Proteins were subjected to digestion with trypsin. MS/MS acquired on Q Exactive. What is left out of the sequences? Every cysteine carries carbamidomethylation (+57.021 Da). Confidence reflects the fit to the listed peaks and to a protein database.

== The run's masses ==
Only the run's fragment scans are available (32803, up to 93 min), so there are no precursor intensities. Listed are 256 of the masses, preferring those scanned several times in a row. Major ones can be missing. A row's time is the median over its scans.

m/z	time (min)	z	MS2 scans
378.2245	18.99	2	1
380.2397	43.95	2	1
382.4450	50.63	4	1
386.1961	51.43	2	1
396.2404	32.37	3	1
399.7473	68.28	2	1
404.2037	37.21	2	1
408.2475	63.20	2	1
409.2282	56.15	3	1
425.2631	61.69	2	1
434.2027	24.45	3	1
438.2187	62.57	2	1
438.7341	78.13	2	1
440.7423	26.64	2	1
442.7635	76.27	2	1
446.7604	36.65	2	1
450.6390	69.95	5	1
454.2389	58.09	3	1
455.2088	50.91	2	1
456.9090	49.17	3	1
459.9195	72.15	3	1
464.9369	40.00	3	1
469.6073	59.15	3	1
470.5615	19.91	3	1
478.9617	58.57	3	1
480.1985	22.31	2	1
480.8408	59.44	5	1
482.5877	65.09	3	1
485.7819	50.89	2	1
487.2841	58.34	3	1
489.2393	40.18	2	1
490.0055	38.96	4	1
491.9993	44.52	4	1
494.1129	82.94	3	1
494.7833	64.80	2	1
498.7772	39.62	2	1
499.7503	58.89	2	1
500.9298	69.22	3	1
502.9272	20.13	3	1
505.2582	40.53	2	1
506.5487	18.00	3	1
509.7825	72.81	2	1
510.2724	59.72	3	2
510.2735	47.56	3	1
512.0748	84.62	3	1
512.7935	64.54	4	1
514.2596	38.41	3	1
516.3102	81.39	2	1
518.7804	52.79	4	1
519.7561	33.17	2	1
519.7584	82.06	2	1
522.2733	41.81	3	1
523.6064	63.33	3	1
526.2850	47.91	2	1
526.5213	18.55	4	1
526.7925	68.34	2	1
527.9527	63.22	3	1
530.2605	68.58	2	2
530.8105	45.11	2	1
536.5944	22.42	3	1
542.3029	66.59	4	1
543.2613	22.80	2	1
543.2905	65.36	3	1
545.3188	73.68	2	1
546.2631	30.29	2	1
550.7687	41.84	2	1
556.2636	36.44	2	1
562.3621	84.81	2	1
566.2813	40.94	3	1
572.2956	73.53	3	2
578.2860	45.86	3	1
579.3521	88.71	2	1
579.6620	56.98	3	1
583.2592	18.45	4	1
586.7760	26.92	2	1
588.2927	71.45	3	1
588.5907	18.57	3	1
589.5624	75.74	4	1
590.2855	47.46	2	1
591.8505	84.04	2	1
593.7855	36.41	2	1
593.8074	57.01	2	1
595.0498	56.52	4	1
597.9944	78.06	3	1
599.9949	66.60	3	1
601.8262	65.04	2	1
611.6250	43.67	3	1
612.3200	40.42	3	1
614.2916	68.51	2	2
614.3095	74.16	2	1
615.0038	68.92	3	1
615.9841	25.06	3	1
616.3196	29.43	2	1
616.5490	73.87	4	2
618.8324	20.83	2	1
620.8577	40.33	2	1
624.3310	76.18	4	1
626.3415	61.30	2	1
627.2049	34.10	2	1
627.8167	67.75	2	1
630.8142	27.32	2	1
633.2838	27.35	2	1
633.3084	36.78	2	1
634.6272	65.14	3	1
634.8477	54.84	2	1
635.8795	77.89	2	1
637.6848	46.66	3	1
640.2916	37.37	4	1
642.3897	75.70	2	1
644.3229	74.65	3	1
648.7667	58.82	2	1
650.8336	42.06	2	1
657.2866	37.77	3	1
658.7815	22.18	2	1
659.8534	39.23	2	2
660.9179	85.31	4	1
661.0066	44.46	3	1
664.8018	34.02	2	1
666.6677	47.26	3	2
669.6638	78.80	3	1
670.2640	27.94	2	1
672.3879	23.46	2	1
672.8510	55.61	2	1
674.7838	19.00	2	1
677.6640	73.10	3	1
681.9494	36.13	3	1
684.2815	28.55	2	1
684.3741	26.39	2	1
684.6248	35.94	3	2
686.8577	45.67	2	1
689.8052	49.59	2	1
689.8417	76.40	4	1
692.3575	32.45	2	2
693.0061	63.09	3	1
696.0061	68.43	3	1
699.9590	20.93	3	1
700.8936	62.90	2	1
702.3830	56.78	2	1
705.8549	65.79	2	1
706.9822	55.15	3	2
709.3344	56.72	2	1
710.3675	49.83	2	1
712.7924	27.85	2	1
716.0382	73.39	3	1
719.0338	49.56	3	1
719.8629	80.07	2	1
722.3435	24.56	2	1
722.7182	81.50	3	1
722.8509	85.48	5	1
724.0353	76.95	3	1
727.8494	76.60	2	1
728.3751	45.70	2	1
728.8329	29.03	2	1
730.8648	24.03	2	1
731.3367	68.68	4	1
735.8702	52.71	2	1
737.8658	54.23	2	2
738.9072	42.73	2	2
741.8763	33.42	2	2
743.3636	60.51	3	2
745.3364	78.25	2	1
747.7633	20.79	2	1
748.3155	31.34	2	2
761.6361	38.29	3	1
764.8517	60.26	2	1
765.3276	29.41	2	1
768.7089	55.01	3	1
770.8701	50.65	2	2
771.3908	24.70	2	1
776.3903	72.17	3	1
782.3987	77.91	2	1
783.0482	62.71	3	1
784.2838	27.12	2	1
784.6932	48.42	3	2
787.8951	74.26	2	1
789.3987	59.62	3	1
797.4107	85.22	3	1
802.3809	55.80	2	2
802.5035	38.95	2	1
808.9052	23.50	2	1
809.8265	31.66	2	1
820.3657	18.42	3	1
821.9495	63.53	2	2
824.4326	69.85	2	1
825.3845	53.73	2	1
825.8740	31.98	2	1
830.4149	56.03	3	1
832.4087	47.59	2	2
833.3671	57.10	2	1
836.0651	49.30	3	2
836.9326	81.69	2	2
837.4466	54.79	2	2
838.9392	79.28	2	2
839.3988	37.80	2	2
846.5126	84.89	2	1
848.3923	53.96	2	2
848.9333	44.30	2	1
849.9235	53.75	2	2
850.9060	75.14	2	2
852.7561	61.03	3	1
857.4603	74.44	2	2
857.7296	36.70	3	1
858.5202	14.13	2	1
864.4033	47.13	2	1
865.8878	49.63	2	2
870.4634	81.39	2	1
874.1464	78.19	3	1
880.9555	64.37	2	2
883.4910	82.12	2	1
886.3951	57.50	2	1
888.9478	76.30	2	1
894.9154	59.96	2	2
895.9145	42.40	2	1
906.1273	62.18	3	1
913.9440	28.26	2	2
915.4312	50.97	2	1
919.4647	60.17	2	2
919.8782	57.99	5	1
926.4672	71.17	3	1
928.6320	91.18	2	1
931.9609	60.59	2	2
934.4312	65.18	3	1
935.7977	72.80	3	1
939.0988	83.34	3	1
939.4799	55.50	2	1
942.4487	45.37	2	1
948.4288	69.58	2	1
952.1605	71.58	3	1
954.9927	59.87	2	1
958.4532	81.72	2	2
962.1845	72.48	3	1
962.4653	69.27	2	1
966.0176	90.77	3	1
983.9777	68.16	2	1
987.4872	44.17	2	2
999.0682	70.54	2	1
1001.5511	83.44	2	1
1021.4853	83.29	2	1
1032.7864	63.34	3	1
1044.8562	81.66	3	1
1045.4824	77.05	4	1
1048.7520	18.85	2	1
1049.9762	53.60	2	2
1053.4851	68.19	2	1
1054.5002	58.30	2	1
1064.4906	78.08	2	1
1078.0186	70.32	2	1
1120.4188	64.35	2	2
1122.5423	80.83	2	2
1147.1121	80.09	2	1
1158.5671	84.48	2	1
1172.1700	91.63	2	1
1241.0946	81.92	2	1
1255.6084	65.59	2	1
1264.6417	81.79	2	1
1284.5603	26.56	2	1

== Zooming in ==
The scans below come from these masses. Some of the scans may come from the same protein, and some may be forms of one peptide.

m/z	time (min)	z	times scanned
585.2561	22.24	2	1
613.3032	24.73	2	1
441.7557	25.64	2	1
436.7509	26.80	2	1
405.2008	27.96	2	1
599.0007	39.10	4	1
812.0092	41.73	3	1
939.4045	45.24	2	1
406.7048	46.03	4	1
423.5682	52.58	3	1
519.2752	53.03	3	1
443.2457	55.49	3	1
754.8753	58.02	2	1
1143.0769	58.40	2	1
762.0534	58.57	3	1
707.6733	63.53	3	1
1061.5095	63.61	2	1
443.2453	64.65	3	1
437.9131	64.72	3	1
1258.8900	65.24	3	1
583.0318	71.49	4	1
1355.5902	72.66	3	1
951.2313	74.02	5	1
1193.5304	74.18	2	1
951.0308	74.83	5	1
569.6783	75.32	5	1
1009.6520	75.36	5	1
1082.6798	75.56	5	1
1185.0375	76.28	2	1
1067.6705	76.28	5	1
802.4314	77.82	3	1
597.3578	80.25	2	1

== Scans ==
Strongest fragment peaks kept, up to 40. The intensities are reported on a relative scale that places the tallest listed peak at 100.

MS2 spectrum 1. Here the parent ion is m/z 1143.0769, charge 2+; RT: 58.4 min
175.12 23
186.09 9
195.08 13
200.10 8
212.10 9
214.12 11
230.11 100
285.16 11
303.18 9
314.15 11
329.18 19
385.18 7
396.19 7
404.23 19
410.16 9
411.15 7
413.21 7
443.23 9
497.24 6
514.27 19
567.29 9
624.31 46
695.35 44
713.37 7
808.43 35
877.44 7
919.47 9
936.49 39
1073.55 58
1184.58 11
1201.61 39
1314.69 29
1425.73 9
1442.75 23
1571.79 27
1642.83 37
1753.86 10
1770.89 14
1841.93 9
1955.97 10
Peak identities: y1 (175.12), int(NA) (186.09), int(AQ) (200.10), b2-H2O (212.10), int(VN) (214.12), b2 (230.11), int(VNA) (285.16), y2 (303.18), int(NAQ) (314.15), b3 (329.18), int(NAQA) (385.18), y3 (404.23), int(QVNA) (413.21), b4 (443.23), b5 (514.27), y4 (567.29), y5 (624.31), y6 (695.35), y7 (808.43), y15-NH3^2 (877.44), y8-NH3 (919.47), y8 (936.49), y9 (1073.55), y10-NH3 (1184.58), y10 (1201.61), y11 (1314.69), y12-NH3 (1425.73), y12 (1442.75), y13 (1571.79), y14 (1642.83), y15-NH3 (1753.86), y15 (1770.89), y16 (1841.93), y17 (1955.97)
Call: TQVNAQAEQLQHQLAGYTQR with an M+1 precursor
Confidence in the match: 99%
Other contenders: none found

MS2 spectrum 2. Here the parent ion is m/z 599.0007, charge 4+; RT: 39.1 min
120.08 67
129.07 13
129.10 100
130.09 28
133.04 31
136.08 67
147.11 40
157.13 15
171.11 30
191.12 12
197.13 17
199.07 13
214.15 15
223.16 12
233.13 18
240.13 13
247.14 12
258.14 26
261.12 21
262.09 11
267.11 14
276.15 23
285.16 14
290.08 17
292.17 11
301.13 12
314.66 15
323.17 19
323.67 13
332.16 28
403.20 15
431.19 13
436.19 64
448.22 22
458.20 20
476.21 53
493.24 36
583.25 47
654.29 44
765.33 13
Peak identities: immonium F (120.08), y1-H2O (129.10), y1-NH3 (130.09), immonium C(cam) (133.04), immonium Y (136.08), y1 (147.11), y2-H2O (258.14), int(CE-CO) (262.09), int(HE) (267.11), y2 (276.15), int(CE) (290.08), b2 (292.17), int(YH) (301.13), y3 (436.19), b4-NH3 (476.21), b4 (493.24), y4 (583.25), y5 (654.29), y6-NH3 (765.33)
Call: KYSNPTN[+0.9840]CYHEESQAFCEK
Confidence in the match: 65%
Other contenders: KYSNPTNCYHEESQ[+0.9840]AFCEK - 5%

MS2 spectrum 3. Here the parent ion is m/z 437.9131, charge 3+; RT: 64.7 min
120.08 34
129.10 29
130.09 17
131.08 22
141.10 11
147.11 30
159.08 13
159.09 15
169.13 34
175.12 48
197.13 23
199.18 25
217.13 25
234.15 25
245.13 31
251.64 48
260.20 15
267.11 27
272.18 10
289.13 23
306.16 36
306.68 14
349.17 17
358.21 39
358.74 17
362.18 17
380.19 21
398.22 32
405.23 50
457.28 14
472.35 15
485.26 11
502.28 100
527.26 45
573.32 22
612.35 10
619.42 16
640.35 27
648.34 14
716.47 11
Peak identities: immonium F (120.08), int(PV-CO) (169.13), y1 (175.12), int(PV) (197.13), y4^2 (251.64), int(HE) (267.11), y2-NH3 (289.13), y2 (306.16), int(LHE-H2O) (362.18), int(LHE) (380.19), b3 (398.22), y3 (405.23), y4-NH3 (485.26), y4 (502.28), b4 (527.26), y5 (573.32), a5 (612.35), b5 (640.35)
Call: FLHELVAPVMR
Confidence in the match: 99%
Other contenders: none found

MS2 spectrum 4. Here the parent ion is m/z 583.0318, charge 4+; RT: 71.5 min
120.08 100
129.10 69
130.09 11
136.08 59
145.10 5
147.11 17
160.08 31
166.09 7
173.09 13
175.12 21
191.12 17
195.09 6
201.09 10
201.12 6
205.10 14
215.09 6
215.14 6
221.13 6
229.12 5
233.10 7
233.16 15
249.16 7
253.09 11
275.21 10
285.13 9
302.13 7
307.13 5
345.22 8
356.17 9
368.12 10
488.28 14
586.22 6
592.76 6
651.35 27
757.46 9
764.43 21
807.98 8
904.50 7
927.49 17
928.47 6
Peak identities: immonium F (120.08), immonium Y (136.08), y1 (175.12), a2 (191.12), int(GH) (195.09), int(HD) (253.09), int(FH) (285.13), int(YE[+14.0157]) (307.13), y3 (345.22), b3 (356.17), int(HDD) (368.12), y4 (488.28), b5 (586.22), y5 (651.35), y6 (764.43), y7 (927.49)
Call: AFHDDEKAFFGHYLYE[+14.0157]VAR
Confidence in the match: 40%
Other contenders: none found

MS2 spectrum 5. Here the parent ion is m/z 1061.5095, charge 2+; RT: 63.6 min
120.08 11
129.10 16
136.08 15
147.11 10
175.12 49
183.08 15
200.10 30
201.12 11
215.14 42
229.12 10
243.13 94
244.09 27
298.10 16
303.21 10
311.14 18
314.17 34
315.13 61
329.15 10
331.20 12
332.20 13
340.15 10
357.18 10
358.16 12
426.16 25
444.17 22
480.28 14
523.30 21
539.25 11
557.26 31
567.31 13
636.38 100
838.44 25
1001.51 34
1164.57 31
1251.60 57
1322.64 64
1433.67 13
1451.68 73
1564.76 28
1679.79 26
Peak identities: immonium Y (136.08), y1 (175.12), int(AQ) (200.10), int(DI-CO) (201.12), a2 (215.14), int(DI) (229.12), b2 (243.13), int(QD) (244.09), y2 (303.21), int(EAQ-H2O) (311.14), b3 (314.17), int(AQD) (315.13), int(EAQ) (329.15), int(DIE-H2O) (340.15), int(QDI) (357.18), int(DIE) (358.16), int(EAQD) (444.17), y4 (523.30), b5-H2O (539.25), b5 (557.26), y5 (636.38), y7 (838.44), y8 (1001.51), y9 (1164.57), y10 (1251.60), y11 (1322.64), y12-H2O (1433.67), y12 (1451.68), y13 (1564.76), y14 (1679.79)
Call: IEAQDIEASYYSDLGYKR with an M+1 precursor
Confidence in the match: 99%
Other contenders: none found

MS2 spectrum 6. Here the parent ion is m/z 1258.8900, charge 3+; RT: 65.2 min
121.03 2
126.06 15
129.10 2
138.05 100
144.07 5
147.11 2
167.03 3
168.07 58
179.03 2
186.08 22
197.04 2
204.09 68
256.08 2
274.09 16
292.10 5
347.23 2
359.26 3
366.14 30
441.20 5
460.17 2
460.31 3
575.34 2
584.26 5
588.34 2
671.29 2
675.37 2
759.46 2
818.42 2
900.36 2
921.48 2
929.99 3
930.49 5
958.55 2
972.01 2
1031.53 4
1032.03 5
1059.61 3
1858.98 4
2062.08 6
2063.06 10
Peak identities: y1-H2O (129.10), ox HexNAc fragment (138.05), ox HexNAc fragment (144.07), y1 (147.11), ox HexNAc-2H2O (168.07), ox HexNAc-H2O (186.08), ox HexNAc (204.09), ox NeuAc-H2O (274.09), ox NeuAc (292.10), y3 (347.23), ox HexHexNAc (366.14), y4 (460.31), y5 (575.34), y7 (759.46), Y0^2 (929.99), Y0^2 iso1 (930.49), y9 (958.55), Y1^2 (1031.53), Y1^2 iso1 (1032.03), y10 (1059.61), Y0 (1858.98)
Call: GEEKEN[+1913.6770]LTAQALDLSLK with an M+2 precursor
Confidence in the match: 90%
Other contenders: none found

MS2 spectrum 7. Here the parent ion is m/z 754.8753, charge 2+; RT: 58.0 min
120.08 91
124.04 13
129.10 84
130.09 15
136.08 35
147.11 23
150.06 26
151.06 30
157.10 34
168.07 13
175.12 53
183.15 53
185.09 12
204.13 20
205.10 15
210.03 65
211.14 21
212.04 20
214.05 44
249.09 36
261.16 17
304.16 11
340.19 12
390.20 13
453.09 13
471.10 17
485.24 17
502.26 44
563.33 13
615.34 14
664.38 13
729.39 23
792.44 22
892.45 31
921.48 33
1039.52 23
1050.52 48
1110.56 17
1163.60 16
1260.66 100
Peak identities: immonium F (120.08), y1 (175.12), b2-CH4SO (185.09), b2 (249.09), int(PLE) (340.19), y5 (563.33), y6 (664.38), y7 (792.44), y8 (921.48), y9 (1050.52), y10 (1163.60), y11 (1260.66)
Call: TM[+15.9949]PLEEQTGFAIR
Confidence in the match: 99%
Other contenders: none found

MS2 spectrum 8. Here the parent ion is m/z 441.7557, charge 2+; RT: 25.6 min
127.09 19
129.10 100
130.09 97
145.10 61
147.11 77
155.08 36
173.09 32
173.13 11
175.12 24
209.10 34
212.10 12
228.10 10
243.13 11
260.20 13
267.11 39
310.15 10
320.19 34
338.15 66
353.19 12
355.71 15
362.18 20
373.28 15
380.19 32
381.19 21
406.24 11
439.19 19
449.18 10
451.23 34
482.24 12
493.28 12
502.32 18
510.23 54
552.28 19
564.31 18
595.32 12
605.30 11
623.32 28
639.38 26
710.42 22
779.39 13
Peak identities: y1-H2O (129.10), y1-NH3 (130.09), a2 (145.10), y1 (147.11), b2-H2O (155.08), b2 (173.09), int(AH) (209.10), int(EL) (243.13), y2 (260.20), int(HE) (267.11), int(TAH) (310.15), y5^2 (320.19), int(AHE) (338.15), a4 (353.19), y6^2 (355.71), int(HEL-H2O) (362.18), y3 (373.28), int(HEL) (380.19), b4 (381.19), y7^2 (406.24), int(TAHE) (439.19), int(AHEL) (451.23), a5 (482.24), int(HELI) (493.28), y4 (502.32), b5 (510.23), a6 (595.32), b6-H2O (605.30), b6 (623.32), y5 (639.38), y6 (710.42)
Call: ATAHELIK
Confidence in the match: 99%
Other contenders: none found

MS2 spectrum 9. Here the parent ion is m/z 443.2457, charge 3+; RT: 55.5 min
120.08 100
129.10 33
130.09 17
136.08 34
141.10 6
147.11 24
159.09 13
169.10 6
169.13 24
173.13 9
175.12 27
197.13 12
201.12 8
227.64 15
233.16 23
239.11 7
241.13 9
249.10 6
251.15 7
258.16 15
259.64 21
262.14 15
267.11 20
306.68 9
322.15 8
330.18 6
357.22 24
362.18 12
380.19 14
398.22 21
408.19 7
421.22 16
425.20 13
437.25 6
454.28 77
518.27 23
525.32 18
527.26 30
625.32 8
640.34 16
Compared with scan 3, the neutral mass is about 16.00 Da heavier. Shared peaks include that scan's b3, b4, b5 and y1. Moved by the same mass, divided by the ion's charge: scan 3's y2 to 322.15, y3 to 421.22, y4 to 518.27, y4^2 to 259.64.
Peak identities: immonium F (120.08), y1 (175.12), y4-CH4SO^2 (227.64), a2 (233.16), y2-CH4SO (258.16), y4^2 (259.64), y2 (322.15), y3-CH4SO (357.22), int(LHE-H2O) (362.18), int(LHE) (380.19), b3 (398.22), y3 (421.22), y4-CH4SO (454.28), y4 (518.27), y5-CH4SO (525.32), b4 (527.26), b5 (640.34)
Call: FLHELVAPVM[+15.9949]R
Confidence in the match: 99%
Other contenders: none found

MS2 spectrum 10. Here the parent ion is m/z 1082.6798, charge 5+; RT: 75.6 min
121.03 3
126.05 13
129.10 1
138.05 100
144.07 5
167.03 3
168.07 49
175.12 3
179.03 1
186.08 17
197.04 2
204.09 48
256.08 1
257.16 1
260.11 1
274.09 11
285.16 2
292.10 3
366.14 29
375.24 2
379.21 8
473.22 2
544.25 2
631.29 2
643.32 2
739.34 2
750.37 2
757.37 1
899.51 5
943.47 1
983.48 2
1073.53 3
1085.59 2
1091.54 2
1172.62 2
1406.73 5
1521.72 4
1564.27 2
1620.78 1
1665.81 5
Peak identities: no ion series assigned
Call: unassigned

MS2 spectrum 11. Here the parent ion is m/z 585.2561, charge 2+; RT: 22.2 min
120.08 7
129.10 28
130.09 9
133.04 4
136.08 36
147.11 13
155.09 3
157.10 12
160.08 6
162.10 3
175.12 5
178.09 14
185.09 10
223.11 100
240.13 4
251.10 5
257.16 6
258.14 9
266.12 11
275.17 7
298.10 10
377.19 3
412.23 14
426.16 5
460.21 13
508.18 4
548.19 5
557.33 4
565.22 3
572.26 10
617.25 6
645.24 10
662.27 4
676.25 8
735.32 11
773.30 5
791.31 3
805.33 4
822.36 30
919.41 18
Peak identities: y1-H2O (129.10), y1-NH3 (130.09), immonium C(cam) (133.04), immonium Y (136.08), y1 (147.11), int(PS-CO) (157.10), int(PS) (185.09), a2 (223.11), b2 (251.10), y2-H2O (257.16), y2-NH3 (258.14), int(HQ) (266.12), y2 (275.17), int(CH) (298.10), y3 (412.23), int(CHQ) (426.16), y7^2 (460.21), int(PSYC) (508.18), int(SYCH) (548.19), y4 (572.26), int(PSYCH) (645.24), y5 (735.32), int(PSYCHQ) (773.30), y6-NH3 (805.33), y6 (822.36), y7 (919.41)
Call: SYPSYCHQK
Confidence in the match: 99%
Other contenders: none found

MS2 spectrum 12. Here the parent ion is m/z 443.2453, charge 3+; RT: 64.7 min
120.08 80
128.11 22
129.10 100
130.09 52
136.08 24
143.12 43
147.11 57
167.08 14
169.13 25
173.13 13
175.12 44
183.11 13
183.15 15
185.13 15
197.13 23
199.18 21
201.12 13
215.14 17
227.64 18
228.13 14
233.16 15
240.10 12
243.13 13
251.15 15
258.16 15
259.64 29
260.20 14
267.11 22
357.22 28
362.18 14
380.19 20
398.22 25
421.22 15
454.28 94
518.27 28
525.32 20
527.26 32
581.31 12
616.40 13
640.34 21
Same precursor as scan 9, but 9 min later. Shared peaks include that scan's b3, b4, b5, y1, y3, y4 and y4^2.
Peak identities: immonium F (120.08), y1 (175.12), y4-CH4SO^2 (227.64), a2 (233.16), y2-CH4SO (258.16), y4^2 (259.64), y3-CH4SO (357.22), int(LHE-H2O) (362.18), int(LHE) (380.19), b3 (398.22), y3 (421.22), y4-CH4SO (454.28), y4 (518.27), y5-CH4SO (525.32), b4 (527.26), b5 (640.34)
Call: FLHELVAPVM[+15.9949]R
Confidence in the match: 99%
Other contenders: none found

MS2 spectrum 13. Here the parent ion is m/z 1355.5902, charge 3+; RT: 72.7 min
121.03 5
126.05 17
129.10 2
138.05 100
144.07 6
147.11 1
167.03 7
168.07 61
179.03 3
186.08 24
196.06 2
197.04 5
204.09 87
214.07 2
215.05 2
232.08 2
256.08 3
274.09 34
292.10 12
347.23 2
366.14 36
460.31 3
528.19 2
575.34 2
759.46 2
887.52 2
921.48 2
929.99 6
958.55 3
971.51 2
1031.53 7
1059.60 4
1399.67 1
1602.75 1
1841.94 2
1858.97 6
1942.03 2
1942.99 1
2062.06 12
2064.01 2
Peak identities: y1-H2O (129.10), ox HexNAc fragment (138.05), ox HexNAc fragment (144.07), y1 (147.11), ox HexNAc-2H2O (168.07), ox HexNAc-H2O (186.08), ox HexNAc (204.09), ox NeuAc-H2O (274.09), ox NeuAc (292.10), y3 (347.23), ox HexHexNAc (366.14), y4 (460.31), ox Hex2HexNAc (528.19), y5 (575.34), y7 (759.46), y8 (887.52), Y0^2 (929.99), y9 (958.55), Y1^2 (1031.53), y10 (1059.60), b13 (1399.67), Y0 (1858.97), Y1 (2062.06)
Call: GEEKEN[+2204.7724]LTAQALDLSLK with an M+1 precursor
Confidence in the match: 90%
Other contenders: none found

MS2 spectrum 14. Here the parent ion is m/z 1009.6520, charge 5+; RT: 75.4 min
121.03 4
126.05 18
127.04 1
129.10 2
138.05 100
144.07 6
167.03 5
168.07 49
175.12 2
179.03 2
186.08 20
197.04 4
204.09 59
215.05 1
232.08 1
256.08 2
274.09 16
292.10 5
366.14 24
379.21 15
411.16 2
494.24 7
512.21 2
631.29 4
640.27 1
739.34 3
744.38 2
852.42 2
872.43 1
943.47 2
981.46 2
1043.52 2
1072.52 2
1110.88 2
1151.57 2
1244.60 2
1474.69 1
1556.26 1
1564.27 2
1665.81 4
Peak identities: ox HexNAc fragment (138.05), ox HexNAc fragment (144.07), ox HexNAc-2H2O (168.07), y1 (175.12), ox HexNAc-H2O (186.08), ox HexNAc (204.09), ox HexHexNAc (366.14), y3 (379.21), b4 (411.16), y4 (494.24), b5 (512.21), y5 (631.29), b6 (640.27), b7 (739.34), y6 (744.38), b8 (852.42), y7 (872.43), y8 (943.47), b9 (981.46), y9 (1072.52), Y1^3 (1110.88), b11 (1151.57), y11 (1244.60), y13 (1474.69), Y0^2 (1564.27), Y1^2 (1665.81)
Call: GDTHTQVLEGLKFNLTETAEAQIHDGFR plus an N-glycan near 1915 Da; its composition is open, taking the precursor as the M+2 isotope peak
Confidence in the match: 90%
Other contenders: none found

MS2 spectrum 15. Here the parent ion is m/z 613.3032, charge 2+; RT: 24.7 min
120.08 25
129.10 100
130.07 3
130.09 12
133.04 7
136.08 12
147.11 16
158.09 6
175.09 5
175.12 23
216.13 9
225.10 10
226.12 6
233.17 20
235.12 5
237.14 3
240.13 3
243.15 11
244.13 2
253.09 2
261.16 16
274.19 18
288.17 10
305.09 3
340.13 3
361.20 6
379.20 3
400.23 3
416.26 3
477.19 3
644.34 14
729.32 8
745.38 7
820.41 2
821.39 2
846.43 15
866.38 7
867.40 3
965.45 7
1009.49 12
Peak identities: immonium F (120.08), y1-H2O (129.10), y1-NH3 (130.09), y1 (147.11), a2 (233.17), b2-H2O (243.15), y2-NH3 (244.13), b2 (261.16), int(SHD) (340.13), b6^2 (361.20), int(HSHD) (477.19), y6 (729.32), y7 (866.38), b8 (965.45)
Call: FLVHSHDENK
Confidence in the match: 99%
Other contenders: none found

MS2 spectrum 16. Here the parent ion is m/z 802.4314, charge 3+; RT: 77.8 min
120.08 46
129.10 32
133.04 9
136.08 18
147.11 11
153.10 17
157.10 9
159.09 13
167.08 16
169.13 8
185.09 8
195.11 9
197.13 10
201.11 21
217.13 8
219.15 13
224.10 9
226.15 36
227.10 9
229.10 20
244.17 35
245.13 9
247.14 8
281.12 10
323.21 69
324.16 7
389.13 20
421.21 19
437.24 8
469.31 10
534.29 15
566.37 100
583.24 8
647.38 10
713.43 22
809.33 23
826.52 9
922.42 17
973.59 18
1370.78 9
Peak identities: immonium F (120.08), y1-H2O (129.10), immonium C(cam) (133.04), y1 (147.11), int(PS-CO) (157.10), int(PS-H2O) (167.08), int(PS) (185.09), int(PP) (195.11), a2 (201.11), int(FP-CO) (217.13), int(VF-CO) (219.15), y2-H2O (226.15), int(PE) (227.10), b2 (229.10), y2 (244.17), int(FP) (245.13), int(VF) (247.14), int(PPK) (323.21), int(PPE) (324.16), b3 (389.13), int(PPPE) (421.21), int(PPEL) (437.24), y4 (469.31), int(PPPEL) (534.29), y5 (566.37), b5 (583.24), int(PPPELL) (647.38), y6 (713.43), b7 (809.33), y7 (826.52), b8 (922.42), y8 (973.59), y13 (1370.78)
Call: PMCPPPELLGGPSVFIFPPKPK
Confidence in the match: 99%
Other contenders: none found

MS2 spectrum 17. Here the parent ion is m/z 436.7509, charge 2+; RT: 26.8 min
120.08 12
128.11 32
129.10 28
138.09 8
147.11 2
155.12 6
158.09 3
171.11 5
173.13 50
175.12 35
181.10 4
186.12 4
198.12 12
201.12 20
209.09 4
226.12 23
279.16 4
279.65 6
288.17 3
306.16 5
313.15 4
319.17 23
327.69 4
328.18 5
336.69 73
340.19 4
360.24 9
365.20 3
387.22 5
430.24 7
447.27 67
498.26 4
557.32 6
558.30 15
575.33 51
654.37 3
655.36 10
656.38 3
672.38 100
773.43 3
Peak identities: y1-NH3 (158.09), a2 (173.13), y1 (175.12), int(GK) (186.12), int(PQ-CO) (198.12), b2 (201.12), int(PQ) (226.12), y5-H2O^2 (279.16), y5-NH3^2 (279.65), y5^2 (288.17), int(PQS) (313.15), y6-H2O^2 (327.69), y6-NH3^2 (328.18), y6^2 (336.69), y3 (360.24), y7^2 (387.22), y4-NH3 (430.24), y4 (447.27), y5-H2O (557.32), y5-NH3 (558.30), y5 (575.33), y6-H2O (654.37), y6-NH3 (655.36), y6 (672.38), y7 (773.43)
Call: VTPQSGKR
Confidence in the match: 99%
Other contenders: none found

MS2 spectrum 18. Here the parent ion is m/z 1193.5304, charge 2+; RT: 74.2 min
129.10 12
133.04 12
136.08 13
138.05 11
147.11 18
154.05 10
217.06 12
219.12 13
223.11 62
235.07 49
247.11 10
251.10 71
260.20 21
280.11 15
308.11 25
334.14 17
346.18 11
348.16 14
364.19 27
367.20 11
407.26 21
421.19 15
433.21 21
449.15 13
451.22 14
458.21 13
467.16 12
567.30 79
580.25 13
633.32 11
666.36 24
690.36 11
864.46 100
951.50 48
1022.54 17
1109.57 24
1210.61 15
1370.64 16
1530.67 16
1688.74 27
Peak identities: y1-H2O (129.10), immonium C(cam) (133.04), immonium Y (136.08), y1 (147.11), int(SM[+15.9949]-H2O) (217.06), int(M[+15.9949]V-CO) (219.12), a2 (223.11), int(SM[+15.9949]) (235.07), int(M[+15.9949]V) (247.11), b2 (251.10), y2 (260.20), int(CF-CO) (280.11), int(CF) (308.11), int(SM[+15.9949]V) (334.14), b3-H2O (346.18), int(LSM[+15.9949]) (348.16), b3 (364.19), y3 (407.26), int(CFL) (421.19), b4-H2O (433.21), b4 (451.22), int(PTVC) (458.21), y4 (567.30), b6-CH4SO (633.32), y5 (666.36), y7 (864.46), y8 (951.50), y9 (1022.54), y10 (1109.57), y11 (1210.61), y12 (1370.64), y13 (1530.67), y15 (1688.74)
Call: SYLSM[+15.9949]VGTCCTSASPTVCFLK with an M+1 precursor
Confidence in the match: 99%
Other contenders: none found

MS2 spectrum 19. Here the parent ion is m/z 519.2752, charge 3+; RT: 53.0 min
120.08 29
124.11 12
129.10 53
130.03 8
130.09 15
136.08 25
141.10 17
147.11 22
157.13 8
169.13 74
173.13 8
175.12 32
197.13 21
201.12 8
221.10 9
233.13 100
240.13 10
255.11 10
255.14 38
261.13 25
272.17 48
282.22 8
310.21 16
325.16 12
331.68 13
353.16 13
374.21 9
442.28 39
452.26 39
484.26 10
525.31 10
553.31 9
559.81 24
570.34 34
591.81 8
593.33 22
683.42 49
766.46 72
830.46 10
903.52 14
Peak identities: int(LS-CO) (173.13), y1 (175.12), b2-CH4SO (197.13), int(LS) (201.12), a2 (233.13), y2-NH3 (255.14), b2 (261.13), y2 (272.17), b3-CH4SO (310.21), int(SGAH) (353.16), b3 (374.21), y4 (442.28), y8-CH4SO^2 (452.26), y8^2 (484.26), b6-CH4SO (525.31), y5-NH3 (553.31), y11-CH4SO^2 (559.81), y5 (570.34), y11^2 (591.81), y6 (683.42), y7-CH4SO (766.46), y7 (830.46), y8-CH4SO (903.52)
Call: M[+15.9949]LLSGAHM[+15.9949]LQGIPR
Confidence in the match: 99%
Other contenders: none found

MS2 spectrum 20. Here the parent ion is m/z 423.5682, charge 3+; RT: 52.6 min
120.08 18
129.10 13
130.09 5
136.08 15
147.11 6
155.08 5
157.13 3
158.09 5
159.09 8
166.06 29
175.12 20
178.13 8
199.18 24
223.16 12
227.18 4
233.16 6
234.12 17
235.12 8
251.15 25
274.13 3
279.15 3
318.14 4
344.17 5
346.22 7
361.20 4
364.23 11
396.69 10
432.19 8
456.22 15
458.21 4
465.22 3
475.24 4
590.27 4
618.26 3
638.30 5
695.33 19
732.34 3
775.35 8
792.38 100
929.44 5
Peak identities: immonium Y (136.08), int(PG) (155.08), y1-NH3 (158.09), immonium W (159.09), y1 (175.12), a2 (199.18), int(IH-CO) (223.16), b2 (227.18), int(HP) (235.12), int(IH) (251.15), int(PGY) (318.14), y2-NH3 (344.17), y2 (361.20), int(IIH) (364.23), y6^2 (396.69), int(PGYN) (432.19), y3-NH3 (458.21), y7^2 (465.22), y3 (475.24), int(PGYNW) (618.26), y4 (638.30), y5 (695.33), y6-NH3 (775.35), y6 (792.38), y7 (929.44)
Call: IIIHPGYNWR
Confidence in the match: 99%
Other contenders: none found

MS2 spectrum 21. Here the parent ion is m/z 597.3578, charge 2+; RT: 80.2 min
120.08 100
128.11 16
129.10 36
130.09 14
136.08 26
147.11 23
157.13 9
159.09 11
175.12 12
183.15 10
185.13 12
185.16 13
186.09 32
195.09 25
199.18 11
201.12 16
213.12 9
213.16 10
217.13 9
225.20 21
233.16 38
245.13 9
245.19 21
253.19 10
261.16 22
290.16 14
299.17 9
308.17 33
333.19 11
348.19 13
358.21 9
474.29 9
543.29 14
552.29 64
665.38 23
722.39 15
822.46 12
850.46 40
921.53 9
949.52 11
Peak identities: immonium F (120.08), int(VL-CO) (185.16), int(GQ) (186.09), b2 (195.09), int(VL) (213.16), int(PF-CO) (217.13), int(FL-CO) (233.16), int(PF) (245.13), y2 (245.19), int(FL) (261.16), b3-H2O (290.16), int(LGQ) (299.17), b3 (308.17), b6^2 (333.19), int(IPF) (358.21), int(PFLGQ) (543.29), b5 (552.29), b6 (665.38), b7 (722.39), a8 (822.46), b8 (850.46), a9 (921.53), b9 (949.52)
Call: HGIPFLGQVLL
Confidence in the match: 99%
Other contenders: none found

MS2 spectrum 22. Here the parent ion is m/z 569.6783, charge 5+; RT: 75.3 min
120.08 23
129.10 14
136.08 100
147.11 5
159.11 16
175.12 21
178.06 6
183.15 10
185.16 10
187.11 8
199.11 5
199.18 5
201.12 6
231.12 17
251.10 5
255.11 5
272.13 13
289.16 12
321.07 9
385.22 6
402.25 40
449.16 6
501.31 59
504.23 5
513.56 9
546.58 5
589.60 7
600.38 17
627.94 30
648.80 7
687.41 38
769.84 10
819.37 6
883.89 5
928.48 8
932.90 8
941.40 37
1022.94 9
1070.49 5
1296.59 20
Peak identities: immonium Y (136.08), int(SV-CO) (159.11), y1 (175.12), int(SV) (187.11), int(LS) (201.12), y2-NH3 (272.13), y2 (289.16), b2 (321.07), y3-NH3 (385.22), y3 (402.25), b3 (449.16), y4 (501.31), b12^3 (513.56), b13^3 (546.58), b14^3 (589.60), y5 (600.38), b15^3 (627.94), y6 (687.41), b12^2 (769.84), b13^2 (819.37), b14^2 (883.89), b15-NH3^2 (932.90), b15^2 (941.40), b16^2 (1022.94)
Call: CCKHPEAERLPCVEDYLSVVLNR
Confidence in the match: 99%
Other contenders: none found

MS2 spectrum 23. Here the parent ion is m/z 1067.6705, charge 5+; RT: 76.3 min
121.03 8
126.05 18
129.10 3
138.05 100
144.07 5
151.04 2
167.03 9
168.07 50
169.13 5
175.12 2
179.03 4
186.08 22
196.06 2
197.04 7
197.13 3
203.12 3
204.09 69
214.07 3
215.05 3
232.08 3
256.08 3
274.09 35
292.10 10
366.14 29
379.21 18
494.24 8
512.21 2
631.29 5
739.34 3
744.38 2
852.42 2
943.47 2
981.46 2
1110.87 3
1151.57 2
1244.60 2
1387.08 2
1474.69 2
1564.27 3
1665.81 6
Peak identities: ox HexNAc fragment (138.05), ox HexNAc fragment (144.07), ox HexNAc-2H2O (168.07), y1 (175.12), ox HexNAc-H2O (186.08), ox HexNAc (204.09), ox NeuAc-H2O (274.09), ox NeuAc (292.10), ox HexHexNAc (366.14), y3 (379.21), y4 (494.24), b5 (512.21), y5 (631.29), b7 (739.34), y6 (744.38), b8 (852.42), y8 (943.47), b9 (981.46), Y1^3 (1110.87), b11 (1151.57), y11 (1244.60), y13 (1474.69), Y0^2 (1564.27), Y1^2 (1665.81)
Call: GDTHTQVLEGLKFN[+2204.7724]LTETAEAQIHDGFR with an M+2 precursor
Confidence in the match: 90%
Other contenders: none found

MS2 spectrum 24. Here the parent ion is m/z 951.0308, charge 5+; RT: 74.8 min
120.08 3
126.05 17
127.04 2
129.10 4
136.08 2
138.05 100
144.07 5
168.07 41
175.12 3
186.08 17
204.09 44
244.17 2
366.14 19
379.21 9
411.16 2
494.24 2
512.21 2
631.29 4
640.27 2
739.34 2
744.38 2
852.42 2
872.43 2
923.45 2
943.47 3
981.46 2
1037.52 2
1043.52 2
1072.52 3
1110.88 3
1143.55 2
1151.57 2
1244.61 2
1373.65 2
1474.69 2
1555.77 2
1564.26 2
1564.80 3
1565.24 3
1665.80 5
Peak identities: no ion series assigned
Call: not identified

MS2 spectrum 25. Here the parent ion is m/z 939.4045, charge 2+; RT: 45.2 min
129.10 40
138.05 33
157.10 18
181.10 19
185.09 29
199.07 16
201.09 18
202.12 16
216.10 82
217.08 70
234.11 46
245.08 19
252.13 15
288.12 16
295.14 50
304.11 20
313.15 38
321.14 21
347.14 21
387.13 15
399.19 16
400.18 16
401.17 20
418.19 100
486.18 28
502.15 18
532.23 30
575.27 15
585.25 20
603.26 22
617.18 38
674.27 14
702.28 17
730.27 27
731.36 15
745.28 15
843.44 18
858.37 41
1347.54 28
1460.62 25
Peak identities: int(PS-CO) (157.10), int(PS) (185.09), b2-H2O (199.07), y2-H2O (216.10), b2 (217.08), y2 (234.11), int(ED) (245.08), b3 (288.12), int(PSQ-H2O) (295.14), y3-NH3 (304.11), int(PSQ) (313.15), y3 (321.14), int(PCE) (387.13), y4-H2O (400.18), y4-NH3 (401.17), y4 (418.19), b5-H2O (486.18), a6 (575.27), b6-H2O (585.25), b6 (603.26), int(PCEDD) (617.18), b12^2 (674.27), int(PCEDDL) (730.27), b7 (731.36), b12 (1347.54), b13 (1460.62)
Call: TDASEVKPCEDDLPSQS
Confidence in the match: 99%
Other contenders: none found

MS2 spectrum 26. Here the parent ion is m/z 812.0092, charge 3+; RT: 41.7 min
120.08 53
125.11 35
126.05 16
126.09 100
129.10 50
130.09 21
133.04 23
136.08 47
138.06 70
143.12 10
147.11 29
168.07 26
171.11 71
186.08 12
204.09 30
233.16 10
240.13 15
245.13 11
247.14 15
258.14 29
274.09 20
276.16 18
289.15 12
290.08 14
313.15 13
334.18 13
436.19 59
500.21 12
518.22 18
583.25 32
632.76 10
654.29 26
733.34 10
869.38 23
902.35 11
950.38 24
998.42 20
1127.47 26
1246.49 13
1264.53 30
Peak identities: immonium F (120.08), y1-H2O (129.10), y1-NH3 (130.09), immonium C(cam) (133.04), immonium Y (136.08), a1 (143.12), y1 (147.11), b1 (171.11), y2-H2O (258.14), y2 (276.16), int(CE) (290.08), int(NPT) (313.15), b2 (334.18), y3 (436.19), b4-NH3 (518.22), y4 (583.25), y10^2 (632.76), y5 (654.29), y7 (869.38), y15^2 (950.38), y8 (998.42), y9 (1127.47), y10 (1264.53)
Call: [+42.0106]-KYSNPTNCYHEESQAFCEK
Confidence in the match: 90%
Other contenders: none found

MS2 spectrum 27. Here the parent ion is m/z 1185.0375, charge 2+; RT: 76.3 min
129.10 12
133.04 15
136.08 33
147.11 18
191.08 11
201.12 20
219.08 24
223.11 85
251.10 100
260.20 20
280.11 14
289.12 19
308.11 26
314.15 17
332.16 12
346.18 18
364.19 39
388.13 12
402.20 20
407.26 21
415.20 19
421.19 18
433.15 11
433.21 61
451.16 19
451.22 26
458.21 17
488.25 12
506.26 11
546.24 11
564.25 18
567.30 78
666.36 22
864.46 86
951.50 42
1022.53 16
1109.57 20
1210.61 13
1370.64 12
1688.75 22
Peak identities: y1-H2O (129.10), immonium C(cam) (133.04), immonium Y (136.08), y1 (147.11), int(SM-CO) (191.08), int(LS) (201.12), int(SM) (219.08), a2 (223.11), b2 (251.10), y2 (260.20), int(CF-CO) (280.11), int(CF) (308.11), int(LSM-H2O) (314.15), int(LSM) (332.16), b3-H2O (346.18), b3 (364.19), y3 (407.26), int(CFL) (421.19), b4-H2O (433.21), b4 (451.22), int(PTVC) (458.21), b5-H2O (564.25), y4 (567.30), y5 (666.36), y7 (864.46), y8 (951.50), y9 (1022.53), y10 (1109.57), y11 (1210.61), y12 (1370.64), y15 (1688.75)
Call: SYLSMVGTCCTSASPTVCFLK
Confidence in the match: 99%
Other contenders: none found

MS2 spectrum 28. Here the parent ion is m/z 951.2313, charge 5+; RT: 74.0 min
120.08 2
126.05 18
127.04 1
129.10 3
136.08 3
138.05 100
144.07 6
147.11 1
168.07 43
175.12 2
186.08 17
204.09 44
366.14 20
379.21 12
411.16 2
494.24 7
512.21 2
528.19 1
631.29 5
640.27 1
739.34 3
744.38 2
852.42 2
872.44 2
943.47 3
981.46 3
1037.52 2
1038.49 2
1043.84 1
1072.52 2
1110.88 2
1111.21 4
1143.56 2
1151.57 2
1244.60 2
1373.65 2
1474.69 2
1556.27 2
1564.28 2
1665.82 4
Peak identities: immonium F (120.08), ox HexNAc fragment (138.05), ox HexNAc fragment (144.07), ox HexNAc-2H2O (168.07), y1 (175.12), ox HexNAc-H2O (186.08), ox HexNAc (204.09), ox HexHexNAc (366.14), y3 (379.21), b4 (411.16), y4 (494.24), b5 (512.21), ox Hex2HexNAc (528.19), y5 (631.29), b6 (640.27), b7 (739.34), y6 (744.38), b8 (852.42), y7 (872.44), y8 (943.47), b9 (981.46), b10 (1038.49), y9 (1072.52), Y1^3 (1110.88), Y1^3 iso1 (1111.21), y10 (1143.56), b11 (1151.57), y11 (1244.60), y12 (1373.65), y13 (1474.69), Y0^2 (1564.28), Y1^2 (1665.82)
Call: GDTHTQVLEGLKFN[+1622.5816]LTETAEAQIHDGFR with an M+2 precursor
Confidence in the match: 90%
Other contenders: none found

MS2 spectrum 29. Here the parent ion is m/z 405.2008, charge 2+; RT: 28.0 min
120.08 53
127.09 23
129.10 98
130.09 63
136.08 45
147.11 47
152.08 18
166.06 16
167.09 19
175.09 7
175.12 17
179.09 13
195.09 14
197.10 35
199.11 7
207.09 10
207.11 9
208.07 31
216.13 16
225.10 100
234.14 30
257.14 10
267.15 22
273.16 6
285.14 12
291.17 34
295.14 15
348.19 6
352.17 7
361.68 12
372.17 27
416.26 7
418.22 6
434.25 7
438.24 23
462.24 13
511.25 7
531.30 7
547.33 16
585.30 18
Peak identities: immonium F (120.08), y1-H2O (129.10), y1-NH3 (130.09), y1 (147.11), a2 (197.10), b2-H2O (207.09), y2-H2O (216.13), b2 (225.10), y2 (234.14), int(HF-CO) (257.14), int(FF-CO) (267.15), y3-H2O (273.16), int(HF) (285.14), y3 (291.17), int(FF) (295.14), int(FFG) (352.17), y6^2 (361.68), b3 (372.17), y4 (438.24), y5 (585.30)
Call: SHFFGSK
Confidence in the match: 99%
Other contenders: none found

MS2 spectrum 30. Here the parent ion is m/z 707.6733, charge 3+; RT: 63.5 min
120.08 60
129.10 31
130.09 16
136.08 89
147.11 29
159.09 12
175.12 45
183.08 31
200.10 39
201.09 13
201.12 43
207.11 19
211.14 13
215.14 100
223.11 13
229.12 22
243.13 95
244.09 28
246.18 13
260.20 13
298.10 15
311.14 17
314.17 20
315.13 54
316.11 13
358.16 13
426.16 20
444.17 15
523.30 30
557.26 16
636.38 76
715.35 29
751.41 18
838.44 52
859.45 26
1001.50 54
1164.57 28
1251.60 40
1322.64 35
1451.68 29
Peak identities: immonium Y (136.08), y1 (175.12), int(EA-H2O) (183.08), int(AQ) (200.10), int(EA) (201.09), int(DI-CO) (201.12), a2 (215.14), int(DI) (229.12), b2 (243.13), int(QD) (244.09), b3 (314.17), int(AQD) (315.13), int(DIE) (358.16), int(EAQD) (444.17), y4 (523.30), b5 (557.26), y5 (636.38), y6 (751.41), y7 (838.44), y8 (1001.50), y9 (1164.57), y10 (1251.60), y11 (1322.64), y12 (1451.68)
Call: IEAQDIEASYYSDLGYKR
Confidence in the match: 99%
Other contenders: none found

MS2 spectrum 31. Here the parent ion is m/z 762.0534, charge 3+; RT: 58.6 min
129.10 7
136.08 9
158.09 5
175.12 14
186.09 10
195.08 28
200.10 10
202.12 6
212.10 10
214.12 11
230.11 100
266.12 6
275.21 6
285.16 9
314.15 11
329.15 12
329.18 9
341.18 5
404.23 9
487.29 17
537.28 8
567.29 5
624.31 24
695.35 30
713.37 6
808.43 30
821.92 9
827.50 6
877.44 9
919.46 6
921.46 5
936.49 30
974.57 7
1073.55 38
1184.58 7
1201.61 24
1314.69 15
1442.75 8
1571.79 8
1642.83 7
Peak identities: immonium Y (136.08), y1-NH3 (158.09), y1 (175.12), int(NA) (186.09), int(AQ) (200.10), a2 (202.12), b2-H2O (212.10), int(VN) (214.12), b2 (230.11), int(QH) (266.12), int(VNA) (285.16), int(NAQ) (314.15), int(QAE) (329.15), b3 (329.18), y3 (404.23), y9^2 (537.28), y4 (567.29), y5 (624.31), y6 (695.35), y7 (808.43), y14^2 (821.92), y15-NH3^2 (877.44), y8-NH3 (919.46), y16^2 (921.46), y8 (936.49), y9 (1073.55), y10-NH3 (1184.58), y10 (1201.61), y11 (1314.69), y12 (1442.75), y13 (1571.79), y14 (1642.83)
Call: TQVNAQAEQLQHQLAGYTQR
Confidence in the match: 99%
Other contenders: none found

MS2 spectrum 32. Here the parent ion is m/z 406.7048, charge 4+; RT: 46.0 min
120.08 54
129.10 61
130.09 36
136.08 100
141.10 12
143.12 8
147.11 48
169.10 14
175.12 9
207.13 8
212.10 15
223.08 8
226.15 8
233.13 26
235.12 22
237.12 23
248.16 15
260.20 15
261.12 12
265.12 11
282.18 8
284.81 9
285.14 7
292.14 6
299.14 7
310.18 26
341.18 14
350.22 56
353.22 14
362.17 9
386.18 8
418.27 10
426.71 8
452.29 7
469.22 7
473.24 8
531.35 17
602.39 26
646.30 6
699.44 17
Peak identities: immonium F (120.08), y1-H2O (129.10), y1-NH3 (130.09), immonium Y (136.08), y1 (147.11), int(HP-CO) (207.13), a2 (233.13), int(HP) (235.12), y3^2 (237.12), b2 (261.12), int(YT) (265.12), int(FH) (285.14), y2 (310.18), b3 (362.17), int(TFH) (386.18), b8^2 (469.22), y3 (473.24), b5 (646.30)
Call: PYTFHPHGITYYK
Confidence in the match: 99%
Other contenders: none found

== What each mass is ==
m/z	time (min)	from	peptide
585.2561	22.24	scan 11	SYPSYCHQK
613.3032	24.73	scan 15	FLVHSHDENK
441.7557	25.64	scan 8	ATAHELIK
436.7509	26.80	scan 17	VTPQSGKR
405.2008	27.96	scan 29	SHFFGSK
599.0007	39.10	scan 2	KYSNPTN[+0.9840]CYHEESQAFCEK (uncertain)
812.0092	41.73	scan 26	[+42.0106]-KYSNPTNCYHEESQAFCEK
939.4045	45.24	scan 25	TDASEVKPCEDDLPSQS
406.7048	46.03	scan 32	PYTFHPHGITYYK
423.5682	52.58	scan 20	IIIHPGYNWR
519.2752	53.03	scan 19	M[+15.9949]LLSGAHM[+15.9949]LQGIPR
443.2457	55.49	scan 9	FLHELVAPVM[+15.9949]R
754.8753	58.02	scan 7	TM[+15.9949]PLEEQTGFAIR
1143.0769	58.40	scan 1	TQVNAQAEQLQHQLAGYTQR with an M+1 precursor
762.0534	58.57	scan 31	TQVNAQAEQLQHQLAGYTQR
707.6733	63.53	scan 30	IEAQDIEASYYSDLGYKR
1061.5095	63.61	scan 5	IEAQDIEASYYSDLGYKR with an M+1 precursor
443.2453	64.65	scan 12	FLHELVAPVM[+15.9949]R
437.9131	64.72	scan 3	FLHELVAPVMR
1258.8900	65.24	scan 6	GEEKEN[+1913.6770]LTAQALDLSLK with an M+2 precursor
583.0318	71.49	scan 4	AFHDDEKAFFGHYLYE[+14.0157]VAR (only a guess)
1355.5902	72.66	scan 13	GEEKEN[+2204.7724]LTAQALDLSLK with an M+1 precursor
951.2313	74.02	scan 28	GDTHTQVLEGLKFN[+1622.5816]LTETAEAQIHDGFR with an M+2 precursor
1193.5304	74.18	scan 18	SYLSM[+15.9949]VGTCCTSASPTVCFLK with an M+1 precursor
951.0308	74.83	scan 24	unknown
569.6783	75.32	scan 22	CCKHPEAERLPCVEDYLSVVLNR
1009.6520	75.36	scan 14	GDTHTQVLEGLKFNLTETAEAQIHDGFR with an N-glycan of about 1915 Da, composition not settled, taking the precursor as the M+2 isotope peak
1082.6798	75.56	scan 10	unknown
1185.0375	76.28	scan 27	SYLSMVGTCCTSASPTVCFLK
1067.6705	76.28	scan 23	GDTHTQVLEGLKFN[+2204.7724]LTETAEAQIHDGFR with an M+2 precursor
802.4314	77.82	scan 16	PMCPPPELLGGPSVFIFPPKPK
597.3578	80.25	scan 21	HGIPFLGQVLL